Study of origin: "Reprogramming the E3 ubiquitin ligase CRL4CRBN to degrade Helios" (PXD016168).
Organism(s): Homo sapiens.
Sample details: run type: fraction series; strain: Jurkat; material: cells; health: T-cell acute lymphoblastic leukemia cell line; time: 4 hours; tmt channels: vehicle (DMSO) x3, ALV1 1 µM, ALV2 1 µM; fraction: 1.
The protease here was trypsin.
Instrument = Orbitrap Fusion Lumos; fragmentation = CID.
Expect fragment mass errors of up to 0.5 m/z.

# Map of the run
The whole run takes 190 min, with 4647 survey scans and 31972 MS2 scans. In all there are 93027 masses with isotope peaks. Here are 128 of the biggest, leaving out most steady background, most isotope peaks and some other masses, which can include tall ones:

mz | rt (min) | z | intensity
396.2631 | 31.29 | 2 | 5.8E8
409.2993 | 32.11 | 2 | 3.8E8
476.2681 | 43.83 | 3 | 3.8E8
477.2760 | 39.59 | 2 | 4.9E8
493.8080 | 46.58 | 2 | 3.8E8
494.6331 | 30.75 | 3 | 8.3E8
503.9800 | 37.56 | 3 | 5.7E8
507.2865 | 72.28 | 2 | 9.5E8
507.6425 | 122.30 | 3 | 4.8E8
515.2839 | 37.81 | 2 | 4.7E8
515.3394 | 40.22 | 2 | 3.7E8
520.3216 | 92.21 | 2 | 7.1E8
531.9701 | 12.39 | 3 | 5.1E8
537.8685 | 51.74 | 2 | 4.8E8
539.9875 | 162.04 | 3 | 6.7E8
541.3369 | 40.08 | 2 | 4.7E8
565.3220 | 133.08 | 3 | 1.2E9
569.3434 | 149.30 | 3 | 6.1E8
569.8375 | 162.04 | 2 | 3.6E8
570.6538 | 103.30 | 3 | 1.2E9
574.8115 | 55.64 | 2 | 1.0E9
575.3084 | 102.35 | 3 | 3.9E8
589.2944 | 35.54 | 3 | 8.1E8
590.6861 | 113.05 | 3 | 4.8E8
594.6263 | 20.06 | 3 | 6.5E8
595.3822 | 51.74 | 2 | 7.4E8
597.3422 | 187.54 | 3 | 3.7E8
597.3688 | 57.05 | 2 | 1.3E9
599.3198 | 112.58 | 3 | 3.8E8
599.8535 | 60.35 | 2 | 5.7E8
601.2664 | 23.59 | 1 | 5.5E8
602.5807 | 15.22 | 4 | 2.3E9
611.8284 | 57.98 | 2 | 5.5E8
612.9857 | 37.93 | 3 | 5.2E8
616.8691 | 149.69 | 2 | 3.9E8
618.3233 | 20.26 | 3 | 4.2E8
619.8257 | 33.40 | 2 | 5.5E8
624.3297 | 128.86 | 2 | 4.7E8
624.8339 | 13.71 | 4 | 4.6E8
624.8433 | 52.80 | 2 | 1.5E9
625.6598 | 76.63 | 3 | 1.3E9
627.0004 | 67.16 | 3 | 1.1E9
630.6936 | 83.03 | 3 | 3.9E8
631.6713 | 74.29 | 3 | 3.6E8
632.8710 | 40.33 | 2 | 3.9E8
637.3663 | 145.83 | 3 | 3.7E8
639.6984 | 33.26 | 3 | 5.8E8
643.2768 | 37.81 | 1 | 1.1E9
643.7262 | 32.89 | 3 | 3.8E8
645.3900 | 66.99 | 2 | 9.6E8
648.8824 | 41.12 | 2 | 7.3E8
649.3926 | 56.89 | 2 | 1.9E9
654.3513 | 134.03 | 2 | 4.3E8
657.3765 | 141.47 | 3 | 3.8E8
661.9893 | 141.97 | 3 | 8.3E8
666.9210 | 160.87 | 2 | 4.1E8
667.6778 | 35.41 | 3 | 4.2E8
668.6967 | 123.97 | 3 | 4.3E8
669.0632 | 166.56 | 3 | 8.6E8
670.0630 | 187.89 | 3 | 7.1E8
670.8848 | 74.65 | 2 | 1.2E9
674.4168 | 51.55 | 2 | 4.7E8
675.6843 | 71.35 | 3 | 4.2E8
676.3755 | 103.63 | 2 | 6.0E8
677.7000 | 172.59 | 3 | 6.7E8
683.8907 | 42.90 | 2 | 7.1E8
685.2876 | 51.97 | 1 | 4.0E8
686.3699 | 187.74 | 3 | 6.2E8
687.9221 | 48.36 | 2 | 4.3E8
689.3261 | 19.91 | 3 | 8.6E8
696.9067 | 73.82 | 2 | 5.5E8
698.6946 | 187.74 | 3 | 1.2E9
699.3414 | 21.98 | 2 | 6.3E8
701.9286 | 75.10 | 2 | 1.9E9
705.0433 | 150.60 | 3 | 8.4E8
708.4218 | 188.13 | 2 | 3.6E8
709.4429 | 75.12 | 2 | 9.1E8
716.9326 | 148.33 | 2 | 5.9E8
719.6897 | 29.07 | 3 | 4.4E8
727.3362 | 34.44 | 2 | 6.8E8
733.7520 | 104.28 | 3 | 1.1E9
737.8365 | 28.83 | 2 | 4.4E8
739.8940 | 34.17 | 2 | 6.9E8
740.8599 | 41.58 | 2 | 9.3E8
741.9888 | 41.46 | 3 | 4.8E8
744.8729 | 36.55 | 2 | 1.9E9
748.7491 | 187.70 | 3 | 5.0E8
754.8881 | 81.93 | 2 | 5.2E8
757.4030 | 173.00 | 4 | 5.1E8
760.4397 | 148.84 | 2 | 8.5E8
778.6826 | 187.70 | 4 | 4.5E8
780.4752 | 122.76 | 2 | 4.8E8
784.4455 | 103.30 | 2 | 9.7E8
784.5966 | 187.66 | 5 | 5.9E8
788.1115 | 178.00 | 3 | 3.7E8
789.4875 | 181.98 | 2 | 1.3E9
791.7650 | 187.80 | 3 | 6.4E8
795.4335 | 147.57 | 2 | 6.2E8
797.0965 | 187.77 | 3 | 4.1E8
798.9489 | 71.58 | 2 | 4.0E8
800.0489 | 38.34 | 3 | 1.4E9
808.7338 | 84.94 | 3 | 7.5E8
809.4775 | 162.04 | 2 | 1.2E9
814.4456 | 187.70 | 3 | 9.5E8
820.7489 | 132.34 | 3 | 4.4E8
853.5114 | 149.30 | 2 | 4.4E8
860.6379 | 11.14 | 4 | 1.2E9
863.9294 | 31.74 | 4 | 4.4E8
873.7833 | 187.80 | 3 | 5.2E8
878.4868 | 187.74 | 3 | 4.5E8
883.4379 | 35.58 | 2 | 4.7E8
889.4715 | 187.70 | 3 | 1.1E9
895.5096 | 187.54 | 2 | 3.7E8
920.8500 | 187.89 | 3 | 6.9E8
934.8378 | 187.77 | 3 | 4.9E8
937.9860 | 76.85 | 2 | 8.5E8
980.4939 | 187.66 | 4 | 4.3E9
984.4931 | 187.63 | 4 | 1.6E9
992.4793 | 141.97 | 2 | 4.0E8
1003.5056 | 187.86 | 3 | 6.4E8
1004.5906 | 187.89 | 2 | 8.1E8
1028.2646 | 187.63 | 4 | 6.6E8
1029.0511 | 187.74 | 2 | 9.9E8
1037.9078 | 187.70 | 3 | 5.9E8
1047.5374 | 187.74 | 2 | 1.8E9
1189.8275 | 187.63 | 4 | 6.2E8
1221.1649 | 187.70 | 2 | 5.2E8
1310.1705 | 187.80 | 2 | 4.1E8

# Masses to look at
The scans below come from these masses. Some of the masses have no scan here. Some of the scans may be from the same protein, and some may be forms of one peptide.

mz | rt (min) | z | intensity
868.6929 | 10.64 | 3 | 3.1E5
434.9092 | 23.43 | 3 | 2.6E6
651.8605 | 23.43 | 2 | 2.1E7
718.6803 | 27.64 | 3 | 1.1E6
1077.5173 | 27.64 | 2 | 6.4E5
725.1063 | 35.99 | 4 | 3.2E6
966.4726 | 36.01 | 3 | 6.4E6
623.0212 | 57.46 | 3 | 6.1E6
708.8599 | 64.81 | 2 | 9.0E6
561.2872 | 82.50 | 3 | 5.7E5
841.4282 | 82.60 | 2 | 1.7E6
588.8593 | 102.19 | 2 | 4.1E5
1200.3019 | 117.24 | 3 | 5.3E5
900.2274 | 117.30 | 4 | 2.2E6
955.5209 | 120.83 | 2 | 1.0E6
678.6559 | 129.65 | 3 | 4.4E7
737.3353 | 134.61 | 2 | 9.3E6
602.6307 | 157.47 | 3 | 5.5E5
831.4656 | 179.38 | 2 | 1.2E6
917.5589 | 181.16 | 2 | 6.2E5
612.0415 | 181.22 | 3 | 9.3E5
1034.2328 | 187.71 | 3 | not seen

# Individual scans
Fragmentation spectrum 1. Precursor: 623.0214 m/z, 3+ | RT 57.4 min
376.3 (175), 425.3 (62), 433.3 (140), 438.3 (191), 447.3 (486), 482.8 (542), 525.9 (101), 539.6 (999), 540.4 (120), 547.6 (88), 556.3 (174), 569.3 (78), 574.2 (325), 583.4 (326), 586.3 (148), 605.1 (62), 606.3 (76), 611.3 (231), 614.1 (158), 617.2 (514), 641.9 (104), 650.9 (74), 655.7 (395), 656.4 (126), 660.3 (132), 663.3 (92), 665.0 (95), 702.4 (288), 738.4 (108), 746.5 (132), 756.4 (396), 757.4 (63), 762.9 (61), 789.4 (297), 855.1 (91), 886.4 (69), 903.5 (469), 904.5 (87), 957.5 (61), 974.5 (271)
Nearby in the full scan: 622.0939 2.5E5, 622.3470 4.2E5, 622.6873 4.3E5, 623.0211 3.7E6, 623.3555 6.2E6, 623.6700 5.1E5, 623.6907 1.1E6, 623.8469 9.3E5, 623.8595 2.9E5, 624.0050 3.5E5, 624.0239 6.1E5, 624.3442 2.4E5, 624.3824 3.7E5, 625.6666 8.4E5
Interpretation: [TMT6plex]-IVGGVTHANSYYK[TMT6plex], very high
From: Trimeric intracellular cation channel type B (TMEM38B, Q9NVV0)
Peaks accounted for:
- y1+, 376.3
- y3+, 702.4
- y4+, 789.4
- y5+, 903.5
- y6+, 974.5
- y12++, 762.9
- b6+, 756.4
- b7++, 447.3
- b8++, 482.8
- b10++, 583.4
- b11++, 665.0
- b12++, 746.5
- y5-NH3+, 886.4
- y6-NH3+, 957.5
- b2-NH3+, 425.3
- b7-H2O++ or y9+++, 438.3
- b9++ or y2+, 539.6
- b4+ or y7++, 556.3
- precursor-H2O+++, 617.2
- b6+ iso1, 757.4
- y5+ iso1, 904.5

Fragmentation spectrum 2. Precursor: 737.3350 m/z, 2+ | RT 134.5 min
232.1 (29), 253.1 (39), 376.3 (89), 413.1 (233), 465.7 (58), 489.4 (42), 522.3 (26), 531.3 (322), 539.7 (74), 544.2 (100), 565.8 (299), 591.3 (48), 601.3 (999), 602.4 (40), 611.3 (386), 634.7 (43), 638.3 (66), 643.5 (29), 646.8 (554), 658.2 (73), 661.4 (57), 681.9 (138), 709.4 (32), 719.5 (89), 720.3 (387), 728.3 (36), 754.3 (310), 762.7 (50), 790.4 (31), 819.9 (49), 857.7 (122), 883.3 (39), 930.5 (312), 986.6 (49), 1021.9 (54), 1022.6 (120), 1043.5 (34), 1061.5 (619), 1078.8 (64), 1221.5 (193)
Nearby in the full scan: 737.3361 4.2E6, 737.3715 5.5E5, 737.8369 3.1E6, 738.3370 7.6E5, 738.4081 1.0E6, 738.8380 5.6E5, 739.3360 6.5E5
Interpretation: [TMT6plex]-MTEEPLMC[Carbamidomethyl]AY, very high
From: Medium-chain specific acyl-CoA dehydrogenase, mitochondrial (ACADM, P11310)
Peaks accounted for:
- y2+, 253.1
- y3+, 413.1
- y4+, 544.2
- y6+, 754.3
- y7+, 883.3
- b3+, 591.3
- b4+, 720.3
- b6+, 930.5
- b7+, 1061.5
- b8+, 1221.5
- b7-H2O+, 1043.5
- precursor-H2O++, 728.3

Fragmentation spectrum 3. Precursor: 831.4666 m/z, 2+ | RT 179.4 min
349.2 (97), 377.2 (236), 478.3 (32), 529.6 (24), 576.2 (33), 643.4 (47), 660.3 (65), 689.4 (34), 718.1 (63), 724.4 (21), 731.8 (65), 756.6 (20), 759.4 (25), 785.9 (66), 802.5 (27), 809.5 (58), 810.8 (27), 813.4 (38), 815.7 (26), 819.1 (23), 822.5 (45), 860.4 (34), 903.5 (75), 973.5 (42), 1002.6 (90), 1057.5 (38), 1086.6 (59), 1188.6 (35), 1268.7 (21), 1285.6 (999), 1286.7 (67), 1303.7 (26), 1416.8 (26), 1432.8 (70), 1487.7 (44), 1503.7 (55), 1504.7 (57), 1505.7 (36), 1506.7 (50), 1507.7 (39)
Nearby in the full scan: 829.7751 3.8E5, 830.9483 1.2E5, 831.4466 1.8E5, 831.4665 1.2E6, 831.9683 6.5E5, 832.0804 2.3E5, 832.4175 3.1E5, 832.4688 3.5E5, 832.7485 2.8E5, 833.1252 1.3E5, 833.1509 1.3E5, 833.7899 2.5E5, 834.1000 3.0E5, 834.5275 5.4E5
Interpretation: [TMT6plex]-FPGEVTLLC[Carbamidomethyl]GIAR, very high
From: Tetratricopeptide repeat protein 8 (TTC8, Q8TAM2)
Peaks accounted for:
- y5+, 576.2
- y6+, 689.4
- y7+, 802.5
- y8+, 903.5
- y9+, 1002.6
- y11+, 1188.6
- y12+, 1285.6
- b1+, 377.2
- b4+, 660.3
- b5+, 759.4
- b6+, 860.4
- b7+, 973.5
- b8+, 1086.6
- b10+, 1303.7
- b11+, 1416.8
- b12+, 1487.7
- y12-NH3+, 1268.7
- a1+, 349.2
- precursor-H2O++, 822.5
- y12+ iso1, 1286.7

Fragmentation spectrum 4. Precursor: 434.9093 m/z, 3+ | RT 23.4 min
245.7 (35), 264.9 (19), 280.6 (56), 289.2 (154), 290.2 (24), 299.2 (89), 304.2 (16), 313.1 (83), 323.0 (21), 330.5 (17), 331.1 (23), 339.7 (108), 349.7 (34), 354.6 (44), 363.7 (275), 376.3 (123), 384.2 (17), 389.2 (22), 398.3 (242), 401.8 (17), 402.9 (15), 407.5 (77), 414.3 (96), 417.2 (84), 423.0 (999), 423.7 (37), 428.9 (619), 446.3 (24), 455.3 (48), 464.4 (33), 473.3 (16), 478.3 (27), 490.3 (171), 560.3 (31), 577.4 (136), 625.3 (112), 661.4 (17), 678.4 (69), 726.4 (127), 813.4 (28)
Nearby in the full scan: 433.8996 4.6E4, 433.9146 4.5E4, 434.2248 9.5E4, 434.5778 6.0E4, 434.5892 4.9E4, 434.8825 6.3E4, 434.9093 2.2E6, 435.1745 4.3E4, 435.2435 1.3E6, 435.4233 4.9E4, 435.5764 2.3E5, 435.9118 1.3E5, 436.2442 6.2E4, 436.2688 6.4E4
Interpretation: [TMT6plex]-M[Oxidation]TFTSNK[TMT6plex], very high
From: Cytosolic acyl coenzyme A thioester hydrolase (ACOT7, O00154) (or a close relative)
Peaks accounted for:
- y1+, 376.3
- y2+, 490.3
- y2++, 245.7
- y3+, 577.4
- y3++, 289.2
- y4+, 678.4
- y4++, 339.7
- b2+, 478.3
- b3+, 625.3
- b4+, 726.4
- b4++, 363.7
- b5+, 813.4
- y3-NH3+, 560.3
- b4-H2O++, 354.6
- b5-H2O++, 398.3
- precursor-H2O+++, 428.9

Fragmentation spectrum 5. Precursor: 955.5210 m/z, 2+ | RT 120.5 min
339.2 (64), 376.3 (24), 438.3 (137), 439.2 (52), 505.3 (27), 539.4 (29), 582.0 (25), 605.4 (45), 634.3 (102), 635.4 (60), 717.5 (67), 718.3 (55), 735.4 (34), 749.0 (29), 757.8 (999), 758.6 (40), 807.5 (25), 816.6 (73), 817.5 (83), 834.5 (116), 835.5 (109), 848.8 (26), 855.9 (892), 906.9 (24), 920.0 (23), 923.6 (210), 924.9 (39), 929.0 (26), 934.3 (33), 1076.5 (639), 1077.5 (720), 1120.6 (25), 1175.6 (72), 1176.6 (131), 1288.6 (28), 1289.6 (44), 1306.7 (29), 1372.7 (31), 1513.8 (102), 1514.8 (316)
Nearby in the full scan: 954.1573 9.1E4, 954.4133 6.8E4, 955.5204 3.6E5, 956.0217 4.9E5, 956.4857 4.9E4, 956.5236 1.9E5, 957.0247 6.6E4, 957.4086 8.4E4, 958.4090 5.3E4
Interpretation: SLPVPQLVPETEDEK[TMT6plex], very high
From: Cytosolic acyl coenzyme A thioester hydrolase (ACOT7, O00154)
Peaks accounted for:
- y1+, 376.3
- y2+, 505.3
- y7+, 1076.5
- y8+, 1175.6
- y9+, 1288.6
- y11+, 1513.8
- y11++, 757.8
- y13++, 855.9
- b7+, 735.4
- b8+, 834.5
- b6-NH3+, 605.4
- b7-H2O+, 717.5
- b8-H2O+, 816.6
- b8-NH3+, 817.5

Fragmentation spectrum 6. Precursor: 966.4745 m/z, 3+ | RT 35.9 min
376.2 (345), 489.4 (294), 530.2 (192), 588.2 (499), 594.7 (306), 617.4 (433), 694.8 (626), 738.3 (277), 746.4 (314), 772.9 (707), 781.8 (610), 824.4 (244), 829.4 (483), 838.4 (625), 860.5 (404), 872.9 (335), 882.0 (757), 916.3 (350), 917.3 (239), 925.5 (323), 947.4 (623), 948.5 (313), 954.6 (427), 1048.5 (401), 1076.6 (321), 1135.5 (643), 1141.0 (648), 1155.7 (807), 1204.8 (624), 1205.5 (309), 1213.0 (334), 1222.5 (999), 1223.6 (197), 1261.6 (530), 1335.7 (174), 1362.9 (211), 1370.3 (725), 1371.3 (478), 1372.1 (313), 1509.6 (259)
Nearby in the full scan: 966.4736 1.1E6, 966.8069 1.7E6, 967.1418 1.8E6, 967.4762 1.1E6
Interpretation: [TMT6plex]-NEDRGEEEAESSISSTSNEQLK[TMT6plex], very high
From: Zinc finger MYND domain-containing protein 11 (ZMYND11, Q15326)
Peaks accounted for:
- y1+, 376.2
- y2+, 489.4
- y3+, 617.4
- y4+, 746.4
- y5+, 860.5
- y6+, 947.4
- y7+, 1048.5
- y8+, 1135.5
- y9+, 1222.5
- y10+, 1335.7
- y12+, 1509.6
- y19++, 1155.7
- y20++, 1213.0
- b3+, 588.2
- b7++, 530.2
- b8++, 594.7
- b10++, 694.8
- b11++, 738.3
- b12++, 781.8
- b13++, 838.4
- b14++, 882.0
- b15++, 925.5
- b18++, 1076.6
- b19++, 1141.0
- b21++, 1261.6
- b12-H2O++, 772.9
- b13-H2O++, 829.4
- y6+ iso1, 948.5
- y9+ iso1, 1223.6

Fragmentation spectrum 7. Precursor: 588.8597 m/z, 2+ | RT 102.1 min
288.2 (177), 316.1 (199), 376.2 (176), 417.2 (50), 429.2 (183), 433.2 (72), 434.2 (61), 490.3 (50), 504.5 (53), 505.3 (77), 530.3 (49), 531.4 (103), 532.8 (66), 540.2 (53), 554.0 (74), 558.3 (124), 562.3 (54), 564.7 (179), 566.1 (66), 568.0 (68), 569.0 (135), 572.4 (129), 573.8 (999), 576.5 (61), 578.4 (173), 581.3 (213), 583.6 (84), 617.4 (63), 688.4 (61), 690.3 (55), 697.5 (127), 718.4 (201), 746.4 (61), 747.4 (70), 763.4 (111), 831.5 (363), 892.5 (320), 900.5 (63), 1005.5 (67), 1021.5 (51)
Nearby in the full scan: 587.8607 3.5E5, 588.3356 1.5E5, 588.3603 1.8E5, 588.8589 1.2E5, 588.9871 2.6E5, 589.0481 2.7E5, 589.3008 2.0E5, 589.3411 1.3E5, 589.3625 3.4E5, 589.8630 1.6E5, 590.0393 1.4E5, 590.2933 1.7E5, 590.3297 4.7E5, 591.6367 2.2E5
Interpretation: unknown

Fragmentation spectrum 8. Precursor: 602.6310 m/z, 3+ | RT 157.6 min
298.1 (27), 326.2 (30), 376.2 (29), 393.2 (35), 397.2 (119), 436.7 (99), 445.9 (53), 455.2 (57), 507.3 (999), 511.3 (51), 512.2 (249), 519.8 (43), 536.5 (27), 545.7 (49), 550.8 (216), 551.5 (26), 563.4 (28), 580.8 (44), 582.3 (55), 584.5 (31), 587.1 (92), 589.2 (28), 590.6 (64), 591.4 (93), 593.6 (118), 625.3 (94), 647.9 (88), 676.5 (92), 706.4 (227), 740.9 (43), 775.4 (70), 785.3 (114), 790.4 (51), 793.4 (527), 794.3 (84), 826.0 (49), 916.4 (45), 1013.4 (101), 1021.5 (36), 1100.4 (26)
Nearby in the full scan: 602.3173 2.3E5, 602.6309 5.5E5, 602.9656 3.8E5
Interpretation: [TMT6plex]-TDFLSPMC[Carbamidomethyl]IGEVAH, very high
From: Cytosolic acyl coenzyme A thioester hydrolase (ACOT7, O00154)
Peaks accounted for:
- y3+, 326.2
- y4+, 455.2
- y5+, 512.2
- y6+, 625.3
- y7+, 785.3
- y7++, 393.2
- y8+, 916.4
- y9+, 1013.4
- y9++, 507.3
- y10+, 1100.4
- y10++, 550.8
- b4+, 706.4
- b5+, 793.4
- b5++, 397.2
- b7+, 1021.5
- b7++, 511.3
- b8++, 591.4
- b9++, 647.9
- b10++, 676.5
- b11++, 740.9
- b12++, 790.4
- b13++, 826.0
- b5-H2O+, 775.4
- b8-H2O++, 582.3
- b5+ iso1, 794.3

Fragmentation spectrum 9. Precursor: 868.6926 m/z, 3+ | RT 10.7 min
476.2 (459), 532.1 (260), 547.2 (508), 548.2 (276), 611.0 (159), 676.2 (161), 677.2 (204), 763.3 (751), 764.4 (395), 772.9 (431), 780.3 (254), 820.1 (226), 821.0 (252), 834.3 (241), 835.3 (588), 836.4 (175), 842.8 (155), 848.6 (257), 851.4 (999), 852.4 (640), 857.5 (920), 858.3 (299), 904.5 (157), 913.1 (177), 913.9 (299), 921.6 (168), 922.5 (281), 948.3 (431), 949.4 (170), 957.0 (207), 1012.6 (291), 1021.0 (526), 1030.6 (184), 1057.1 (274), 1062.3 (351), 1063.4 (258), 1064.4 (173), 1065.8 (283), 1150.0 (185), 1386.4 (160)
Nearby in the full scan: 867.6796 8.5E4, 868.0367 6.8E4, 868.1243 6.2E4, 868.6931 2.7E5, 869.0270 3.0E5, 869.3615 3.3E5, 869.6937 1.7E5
Interpretation: [TMT6plex]-C[Carbamidomethyl]AATM[Oxidation]ASSDEDGTNGGASEAGEDR, high
From: Very-long-chain (3R)-3-hydroxyacyl-CoA dehydratase 1 (HACD1, B0YJ81)
Peaks accounted for:
- y4+, 476.2
- y5+, 547.2
- y6+, 676.2
- y7+, 763.3
- y8+, 834.3
- y10+, 948.3
- y11+, 1062.3
- y13++, 611.0
- y19++, 913.1
- b5+, 780.3
- b6+, 851.4
- b15++, 857.5
- b17++, 921.6
- b15-H2O++, 848.6
- b3+ or y11++, 532.1
- y7+ iso1, 764.4
- b6+ iso1, 852.4
- y10+ iso1, 949.4
- y11+ iso1, 1063.4

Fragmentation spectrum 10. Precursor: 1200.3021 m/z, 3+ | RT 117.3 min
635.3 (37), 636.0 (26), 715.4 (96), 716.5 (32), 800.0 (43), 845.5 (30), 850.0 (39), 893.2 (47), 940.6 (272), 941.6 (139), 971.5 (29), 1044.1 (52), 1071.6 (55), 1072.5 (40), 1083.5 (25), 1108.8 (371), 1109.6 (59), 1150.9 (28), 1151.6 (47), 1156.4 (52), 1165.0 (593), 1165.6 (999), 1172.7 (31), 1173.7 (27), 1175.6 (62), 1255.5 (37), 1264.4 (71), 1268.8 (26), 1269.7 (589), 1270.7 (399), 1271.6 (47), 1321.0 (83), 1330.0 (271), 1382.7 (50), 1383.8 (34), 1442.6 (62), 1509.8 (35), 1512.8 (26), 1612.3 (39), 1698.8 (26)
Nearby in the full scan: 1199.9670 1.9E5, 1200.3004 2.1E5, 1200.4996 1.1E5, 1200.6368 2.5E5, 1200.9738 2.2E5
Interpretation: [TMT6plex]-K[TMT6plex]EEPEPETEAVSSSQEIPTMPQPIEK[TMT6plex] via the M+1 peak, high
From: Zinc finger MYND domain-containing protein 11 (ZMYND11, Q15326)
Peaks accounted for:
- y4+, 715.4
- y6+, 940.6
- y8+, 1172.7
- y9+, 1269.7
- y9++, 635.3
- y10+, 1382.7
- b2+, 716.5
- b3+, 845.5
- b10++, 800.0
- b15++, 1044.1
- b16++, 1108.8
- b17++, 1165.0
- b20++, 1330.0
- b25++, 1612.3
- b9-H2O+, 1509.8
- b20-H2O++ or b20-NH3++, 1321.0
- y6+ iso1, 941.6
- y8+ iso1, 1173.7
- y9+ iso1, 1270.7
- y10+ iso1, 1383.8

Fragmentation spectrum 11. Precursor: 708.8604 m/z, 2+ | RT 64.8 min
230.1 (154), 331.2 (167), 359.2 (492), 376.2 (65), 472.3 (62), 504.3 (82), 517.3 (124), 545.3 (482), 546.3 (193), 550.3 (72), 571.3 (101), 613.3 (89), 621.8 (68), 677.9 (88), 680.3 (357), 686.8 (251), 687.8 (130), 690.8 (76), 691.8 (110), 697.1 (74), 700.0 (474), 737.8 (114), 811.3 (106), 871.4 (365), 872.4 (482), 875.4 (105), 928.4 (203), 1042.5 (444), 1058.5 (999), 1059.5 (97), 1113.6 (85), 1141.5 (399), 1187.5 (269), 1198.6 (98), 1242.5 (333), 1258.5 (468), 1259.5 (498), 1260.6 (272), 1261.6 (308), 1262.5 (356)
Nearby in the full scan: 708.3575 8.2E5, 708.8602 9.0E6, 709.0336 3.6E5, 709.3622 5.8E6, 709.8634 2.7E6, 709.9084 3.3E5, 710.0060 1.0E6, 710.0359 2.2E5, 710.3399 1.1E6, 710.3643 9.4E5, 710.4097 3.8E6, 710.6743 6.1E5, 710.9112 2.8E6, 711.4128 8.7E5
Interpretation: [TMT6plex]-EWYYGNVTR, very high
From: Cytoplasmic protein NCK2 (NCK2, O43639)
Peaks accounted for:
- y5+, 546.3
- y7+, 872.4
- y8+, 1058.5
- b1+, 359.2
- b2+, 545.3
- b4+, 871.4
- b5+, 928.4
- b6+, 1042.5
- b7+, 1141.5
- b8+, 1242.5
- y4-NH3+, 472.3
- a1+, 331.2
- a2+, 517.3
- a3+, 680.3
- a7+, 1113.6
- precursor-H2O++, 700.0
- y8+ iso1, 1059.5

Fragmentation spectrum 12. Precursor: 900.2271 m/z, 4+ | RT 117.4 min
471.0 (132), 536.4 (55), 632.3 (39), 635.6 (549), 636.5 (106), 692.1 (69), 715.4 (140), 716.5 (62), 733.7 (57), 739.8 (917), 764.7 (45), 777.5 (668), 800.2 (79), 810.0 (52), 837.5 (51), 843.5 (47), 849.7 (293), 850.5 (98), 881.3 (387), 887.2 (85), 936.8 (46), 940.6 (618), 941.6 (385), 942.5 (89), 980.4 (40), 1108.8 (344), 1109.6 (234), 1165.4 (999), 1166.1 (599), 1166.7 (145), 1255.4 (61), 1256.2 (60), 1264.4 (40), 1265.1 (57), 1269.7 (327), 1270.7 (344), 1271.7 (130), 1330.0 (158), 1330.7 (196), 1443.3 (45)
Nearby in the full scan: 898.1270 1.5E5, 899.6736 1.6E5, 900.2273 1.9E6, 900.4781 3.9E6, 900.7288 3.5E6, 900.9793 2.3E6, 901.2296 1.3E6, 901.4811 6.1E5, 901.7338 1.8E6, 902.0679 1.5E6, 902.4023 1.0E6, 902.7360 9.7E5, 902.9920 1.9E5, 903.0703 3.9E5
Interpretation: [TMT6plex]-K[TMT6plex]EEPEPETEAVSSSQEIPTMPQPIEK[TMT6plex], very high
From: Zinc finger MYND domain-containing protein 11 (ZMYND11, Q15326)
Peaks accounted for:
- y4+, 715.4
- y5+, 843.5
- y6+, 940.6
- y6++, 471.0
- y9+, 1269.7
- y9++, 635.6
- y10++, 692.1
- b9++, 764.7
- b10++, 800.2
- b11++, 849.7
- b13++, 936.8
- b14++, 980.4
- b16++, 1108.8
- b17++, 1165.4
- b20++, 1330.0
- y6+ iso1, 941.6

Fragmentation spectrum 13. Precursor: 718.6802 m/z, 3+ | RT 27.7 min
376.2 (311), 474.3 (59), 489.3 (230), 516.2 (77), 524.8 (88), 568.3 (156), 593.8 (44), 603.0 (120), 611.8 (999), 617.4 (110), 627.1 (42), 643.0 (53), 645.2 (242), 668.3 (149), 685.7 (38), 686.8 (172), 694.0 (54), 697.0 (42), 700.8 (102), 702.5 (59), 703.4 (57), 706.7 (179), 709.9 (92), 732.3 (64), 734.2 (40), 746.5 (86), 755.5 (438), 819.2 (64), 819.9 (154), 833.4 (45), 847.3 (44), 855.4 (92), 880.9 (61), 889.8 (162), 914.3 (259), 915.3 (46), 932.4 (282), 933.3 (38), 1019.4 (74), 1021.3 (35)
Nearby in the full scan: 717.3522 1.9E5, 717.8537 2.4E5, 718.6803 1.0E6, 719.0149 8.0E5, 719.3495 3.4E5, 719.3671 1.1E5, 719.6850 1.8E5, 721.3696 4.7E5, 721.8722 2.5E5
Compared with scan 6, the neutral mass is about 743.38 Da lighter. Shared peaks include that scan's y1+, y2+ and y3+. Shifted by that mass, divided by the ion's charge: scan 6's b21++ to 889.8 (b17++ here).
Interpretation: GEEEAESSISSTSNEQLK[TMT6plex], very high
From: Zinc finger MYND domain-containing protein 11 (ZMYND11, Q15326)
Peaks accounted for:
- y1+, 376.2
- y2+, 489.3
- y3+, 617.4
- y6++, 474.3
- y7++, 524.8
- y8++, 568.3
- y9++, 611.8
- y10++, 668.3
- y12++, 755.5
- y13++, 819.9
- y14++, 855.4
- b5+, 516.2
- b6+, 645.2
- b7+, 732.3
- b8+, 819.2
- b9+, 932.4
- b10+, 1019.4
- b16++, 833.4
- b17++, 889.8
- b6-H2O+, 627.1
- b17-H2O++, 880.9
- y4+ or y12-H2O++, 746.5
- b9+ iso1, 933.3

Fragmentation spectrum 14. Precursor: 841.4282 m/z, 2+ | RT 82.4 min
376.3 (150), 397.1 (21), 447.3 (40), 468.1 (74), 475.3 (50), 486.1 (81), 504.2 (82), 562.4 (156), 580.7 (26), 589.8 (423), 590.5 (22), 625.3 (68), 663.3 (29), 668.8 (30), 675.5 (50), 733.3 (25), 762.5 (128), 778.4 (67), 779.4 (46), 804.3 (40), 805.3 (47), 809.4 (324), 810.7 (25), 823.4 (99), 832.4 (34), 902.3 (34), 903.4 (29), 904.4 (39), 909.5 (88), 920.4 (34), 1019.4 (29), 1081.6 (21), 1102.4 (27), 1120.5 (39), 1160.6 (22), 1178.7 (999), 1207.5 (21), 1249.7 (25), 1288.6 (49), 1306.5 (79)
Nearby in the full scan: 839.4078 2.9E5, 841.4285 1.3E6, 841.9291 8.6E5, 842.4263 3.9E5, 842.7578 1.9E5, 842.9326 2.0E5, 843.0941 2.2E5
Interpretation: ESESAPGDFSLSVK[TMT6plex], very high
From: Growth factor receptor-bound protein 2 (GRB2, P62993)
Peaks accounted for:
- y1+, 376.3
- y2+, 475.3
- y3+, 562.4
- y4+, 675.5
- y5+, 762.5
- y6+, 909.5
- y8+, 1081.6
- y9+, 1178.7
- y9++, 589.8
- y10+, 1249.7
- y10++, 625.3
- y11++, 668.8
- y12++, 733.3
- b5+, 504.2
- b9+, 920.4
- b11+, 1120.5
- b12+, 1207.5
- b13+, 1306.5
- y9-H2O+, 1160.6
- b5-H2O+, 486.1
- b9-H2O+, 902.3
- b13-H2O+, 1288.6
- precursor-H2O++, 832.4

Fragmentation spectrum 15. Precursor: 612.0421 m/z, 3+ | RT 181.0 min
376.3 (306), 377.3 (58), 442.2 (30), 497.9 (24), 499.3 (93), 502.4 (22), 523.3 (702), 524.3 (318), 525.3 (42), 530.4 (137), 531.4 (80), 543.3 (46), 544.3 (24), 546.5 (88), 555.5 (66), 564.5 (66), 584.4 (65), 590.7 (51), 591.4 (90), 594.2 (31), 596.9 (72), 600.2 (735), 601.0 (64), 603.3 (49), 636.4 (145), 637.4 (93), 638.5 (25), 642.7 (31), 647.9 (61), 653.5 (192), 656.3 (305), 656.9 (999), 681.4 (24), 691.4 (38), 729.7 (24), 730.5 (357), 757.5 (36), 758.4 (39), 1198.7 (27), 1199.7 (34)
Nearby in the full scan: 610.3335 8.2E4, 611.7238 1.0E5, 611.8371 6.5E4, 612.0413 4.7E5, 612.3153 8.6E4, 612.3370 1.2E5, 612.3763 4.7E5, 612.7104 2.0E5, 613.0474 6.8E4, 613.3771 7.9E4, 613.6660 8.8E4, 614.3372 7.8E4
Interpretation: [TMT6plex]-IVTITGPTDAIFK[TMT6plex], high
From: Poly(rC)-binding protein 3 (PCBP3, P57721)
Peaks accounted for:
- y1+, 376.3
- y2+, 523.3
- y3+, 636.4
- b2+, 442.2
- b3+, 543.3
- b5+, 757.5
- b9++, 564.5
- b10+, 1198.7
- b10++, 600.2
- y8-H2O++, 530.4
- b8-H2O++, 497.9
- b9-H2O++, 555.5
- b11++ or b4+, 656.3
- y1+ iso1, 377.3
- y2+ iso1, 524.3

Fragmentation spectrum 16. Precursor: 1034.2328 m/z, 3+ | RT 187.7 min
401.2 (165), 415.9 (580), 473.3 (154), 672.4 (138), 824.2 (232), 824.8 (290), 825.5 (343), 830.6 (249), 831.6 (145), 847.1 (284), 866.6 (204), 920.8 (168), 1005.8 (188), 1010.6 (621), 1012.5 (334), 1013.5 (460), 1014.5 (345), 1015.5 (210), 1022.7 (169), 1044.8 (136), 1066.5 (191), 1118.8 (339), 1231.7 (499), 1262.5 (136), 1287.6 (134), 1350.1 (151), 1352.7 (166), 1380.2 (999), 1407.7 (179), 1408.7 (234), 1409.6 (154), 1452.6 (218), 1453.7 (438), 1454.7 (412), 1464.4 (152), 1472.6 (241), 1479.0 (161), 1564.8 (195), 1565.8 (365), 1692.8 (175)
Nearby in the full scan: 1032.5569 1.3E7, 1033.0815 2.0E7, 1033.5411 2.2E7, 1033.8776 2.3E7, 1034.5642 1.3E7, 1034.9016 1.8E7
Interpretation: [TMT6plex]-IPEAPAGPPSDFGLFLSDDDPK[TMT6plex]K[TMT6plex], moderate
From: Talin-1 (TLN1, Q9Y490), if the peptide is right
Peaks accounted for:
- y3+, 830.6
- y3++, 415.9
- y4++, 473.3
- y7+, 1262.5
- y11+, 1692.8
- y11++, 847.1
- y12++, 920.8
- y16++, 1118.8
- y22++, 1380.2
- b12+, 1408.7
- y3+ iso1, 831.6
- b12+ iso1, 1409.6

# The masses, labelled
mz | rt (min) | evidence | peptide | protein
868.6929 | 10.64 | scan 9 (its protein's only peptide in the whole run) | [TMT6plex]-C[Carbamidomethyl]AATM[Oxidation]ASSDEDGTNGGASEAGEDR | HACD1 (rests on one peptide)
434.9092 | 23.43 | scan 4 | [TMT6plex]-M[Oxidation]TFTSNK[TMT6plex] | ACOT7 (or a close relative)
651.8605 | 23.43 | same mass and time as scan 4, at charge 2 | [TMT6plex]-M[Oxidation]TFTSNK[TMT6plex] | ACOT7 (or a close relative)
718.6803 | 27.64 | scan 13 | GEEEAESSISSTSNEQLK[TMT6plex] | ZMYND11
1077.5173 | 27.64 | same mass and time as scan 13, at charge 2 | GEEEAESSISSTSNEQLK[TMT6plex] | ZMYND11
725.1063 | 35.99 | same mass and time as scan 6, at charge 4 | [TMT6plex]-NEDRGEEEAESSISSTSNEQLK[TMT6plex] | ZMYND11
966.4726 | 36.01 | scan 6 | [TMT6plex]-NEDRGEEEAESSISSTSNEQLK[TMT6plex] | ZMYND11
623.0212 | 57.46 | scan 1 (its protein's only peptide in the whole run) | [TMT6plex]-IVGGVTHANSYYK[TMT6plex] | TMEM38B (rests on one peptide)
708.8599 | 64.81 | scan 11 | [TMT6plex]-EWYYGNVTR | NCK2
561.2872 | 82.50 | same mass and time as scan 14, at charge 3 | ESESAPGDFSLSVK[TMT6plex] | GRB2
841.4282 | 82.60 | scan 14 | ESESAPGDFSLSVK[TMT6plex] | GRB2
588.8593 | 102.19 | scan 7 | unlabelled | -
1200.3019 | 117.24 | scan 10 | [TMT6plex]-K[TMT6plex]EEPEPETEAVSSSQEIPTMPQPIEK[TMT6plex] via the M+1 peak | ZMYND11
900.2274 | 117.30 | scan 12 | [TMT6plex]-K[TMT6plex]EEPEPETEAVSSSQEIPTMPQPIEK[TMT6plex] | ZMYND11
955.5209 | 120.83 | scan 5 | SLPVPQLVPETEDEK[TMT6plex] | ACOT7
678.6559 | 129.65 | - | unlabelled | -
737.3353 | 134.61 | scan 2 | [TMT6plex]-MTEEPLMC[Carbamidomethyl]AY | ACADM
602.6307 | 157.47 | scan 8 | [TMT6plex]-TDFLSPMC[Carbamidomethyl]IGEVAH | ACOT7
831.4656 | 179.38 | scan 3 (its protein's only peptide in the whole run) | [TMT6plex]-FPGEVTLLC[Carbamidomethyl]GIAR | TTC8 (rests on one peptide)
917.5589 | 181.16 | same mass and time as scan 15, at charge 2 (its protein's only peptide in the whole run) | [TMT6plex]-IVTITGPTDAIFK[TMT6plex] | PCBP3 (rests on one peptide)
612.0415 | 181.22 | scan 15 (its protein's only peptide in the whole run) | [TMT6plex]-IVTITGPTDAIFK[TMT6plex] | PCBP3 (rests on one peptide)
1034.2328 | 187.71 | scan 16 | [TMT6plex]-IPEAPAGPPSDFGLFLSDDDPK[TMT6plex]K[TMT6plex] (uncertain) | TLN1, if the peptide is right

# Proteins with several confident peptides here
- Scans 4, 5 and 8: 3 peptides of Cytosolic acyl coenzyme A thioester hydrolase (ACOT7, O00154). These scans cover residues 110-123, 296-302 and 341-355 of its 380 residues. 1 of the peptides could also come from a close relative.
- Scans 6, 10, 12 and 13: 3 peptides of Zinc finger MYND domain-containing protein 11 (ZMYND11, Q15326). These scans cover residues 367-388 and 408-433 of its 602 residues.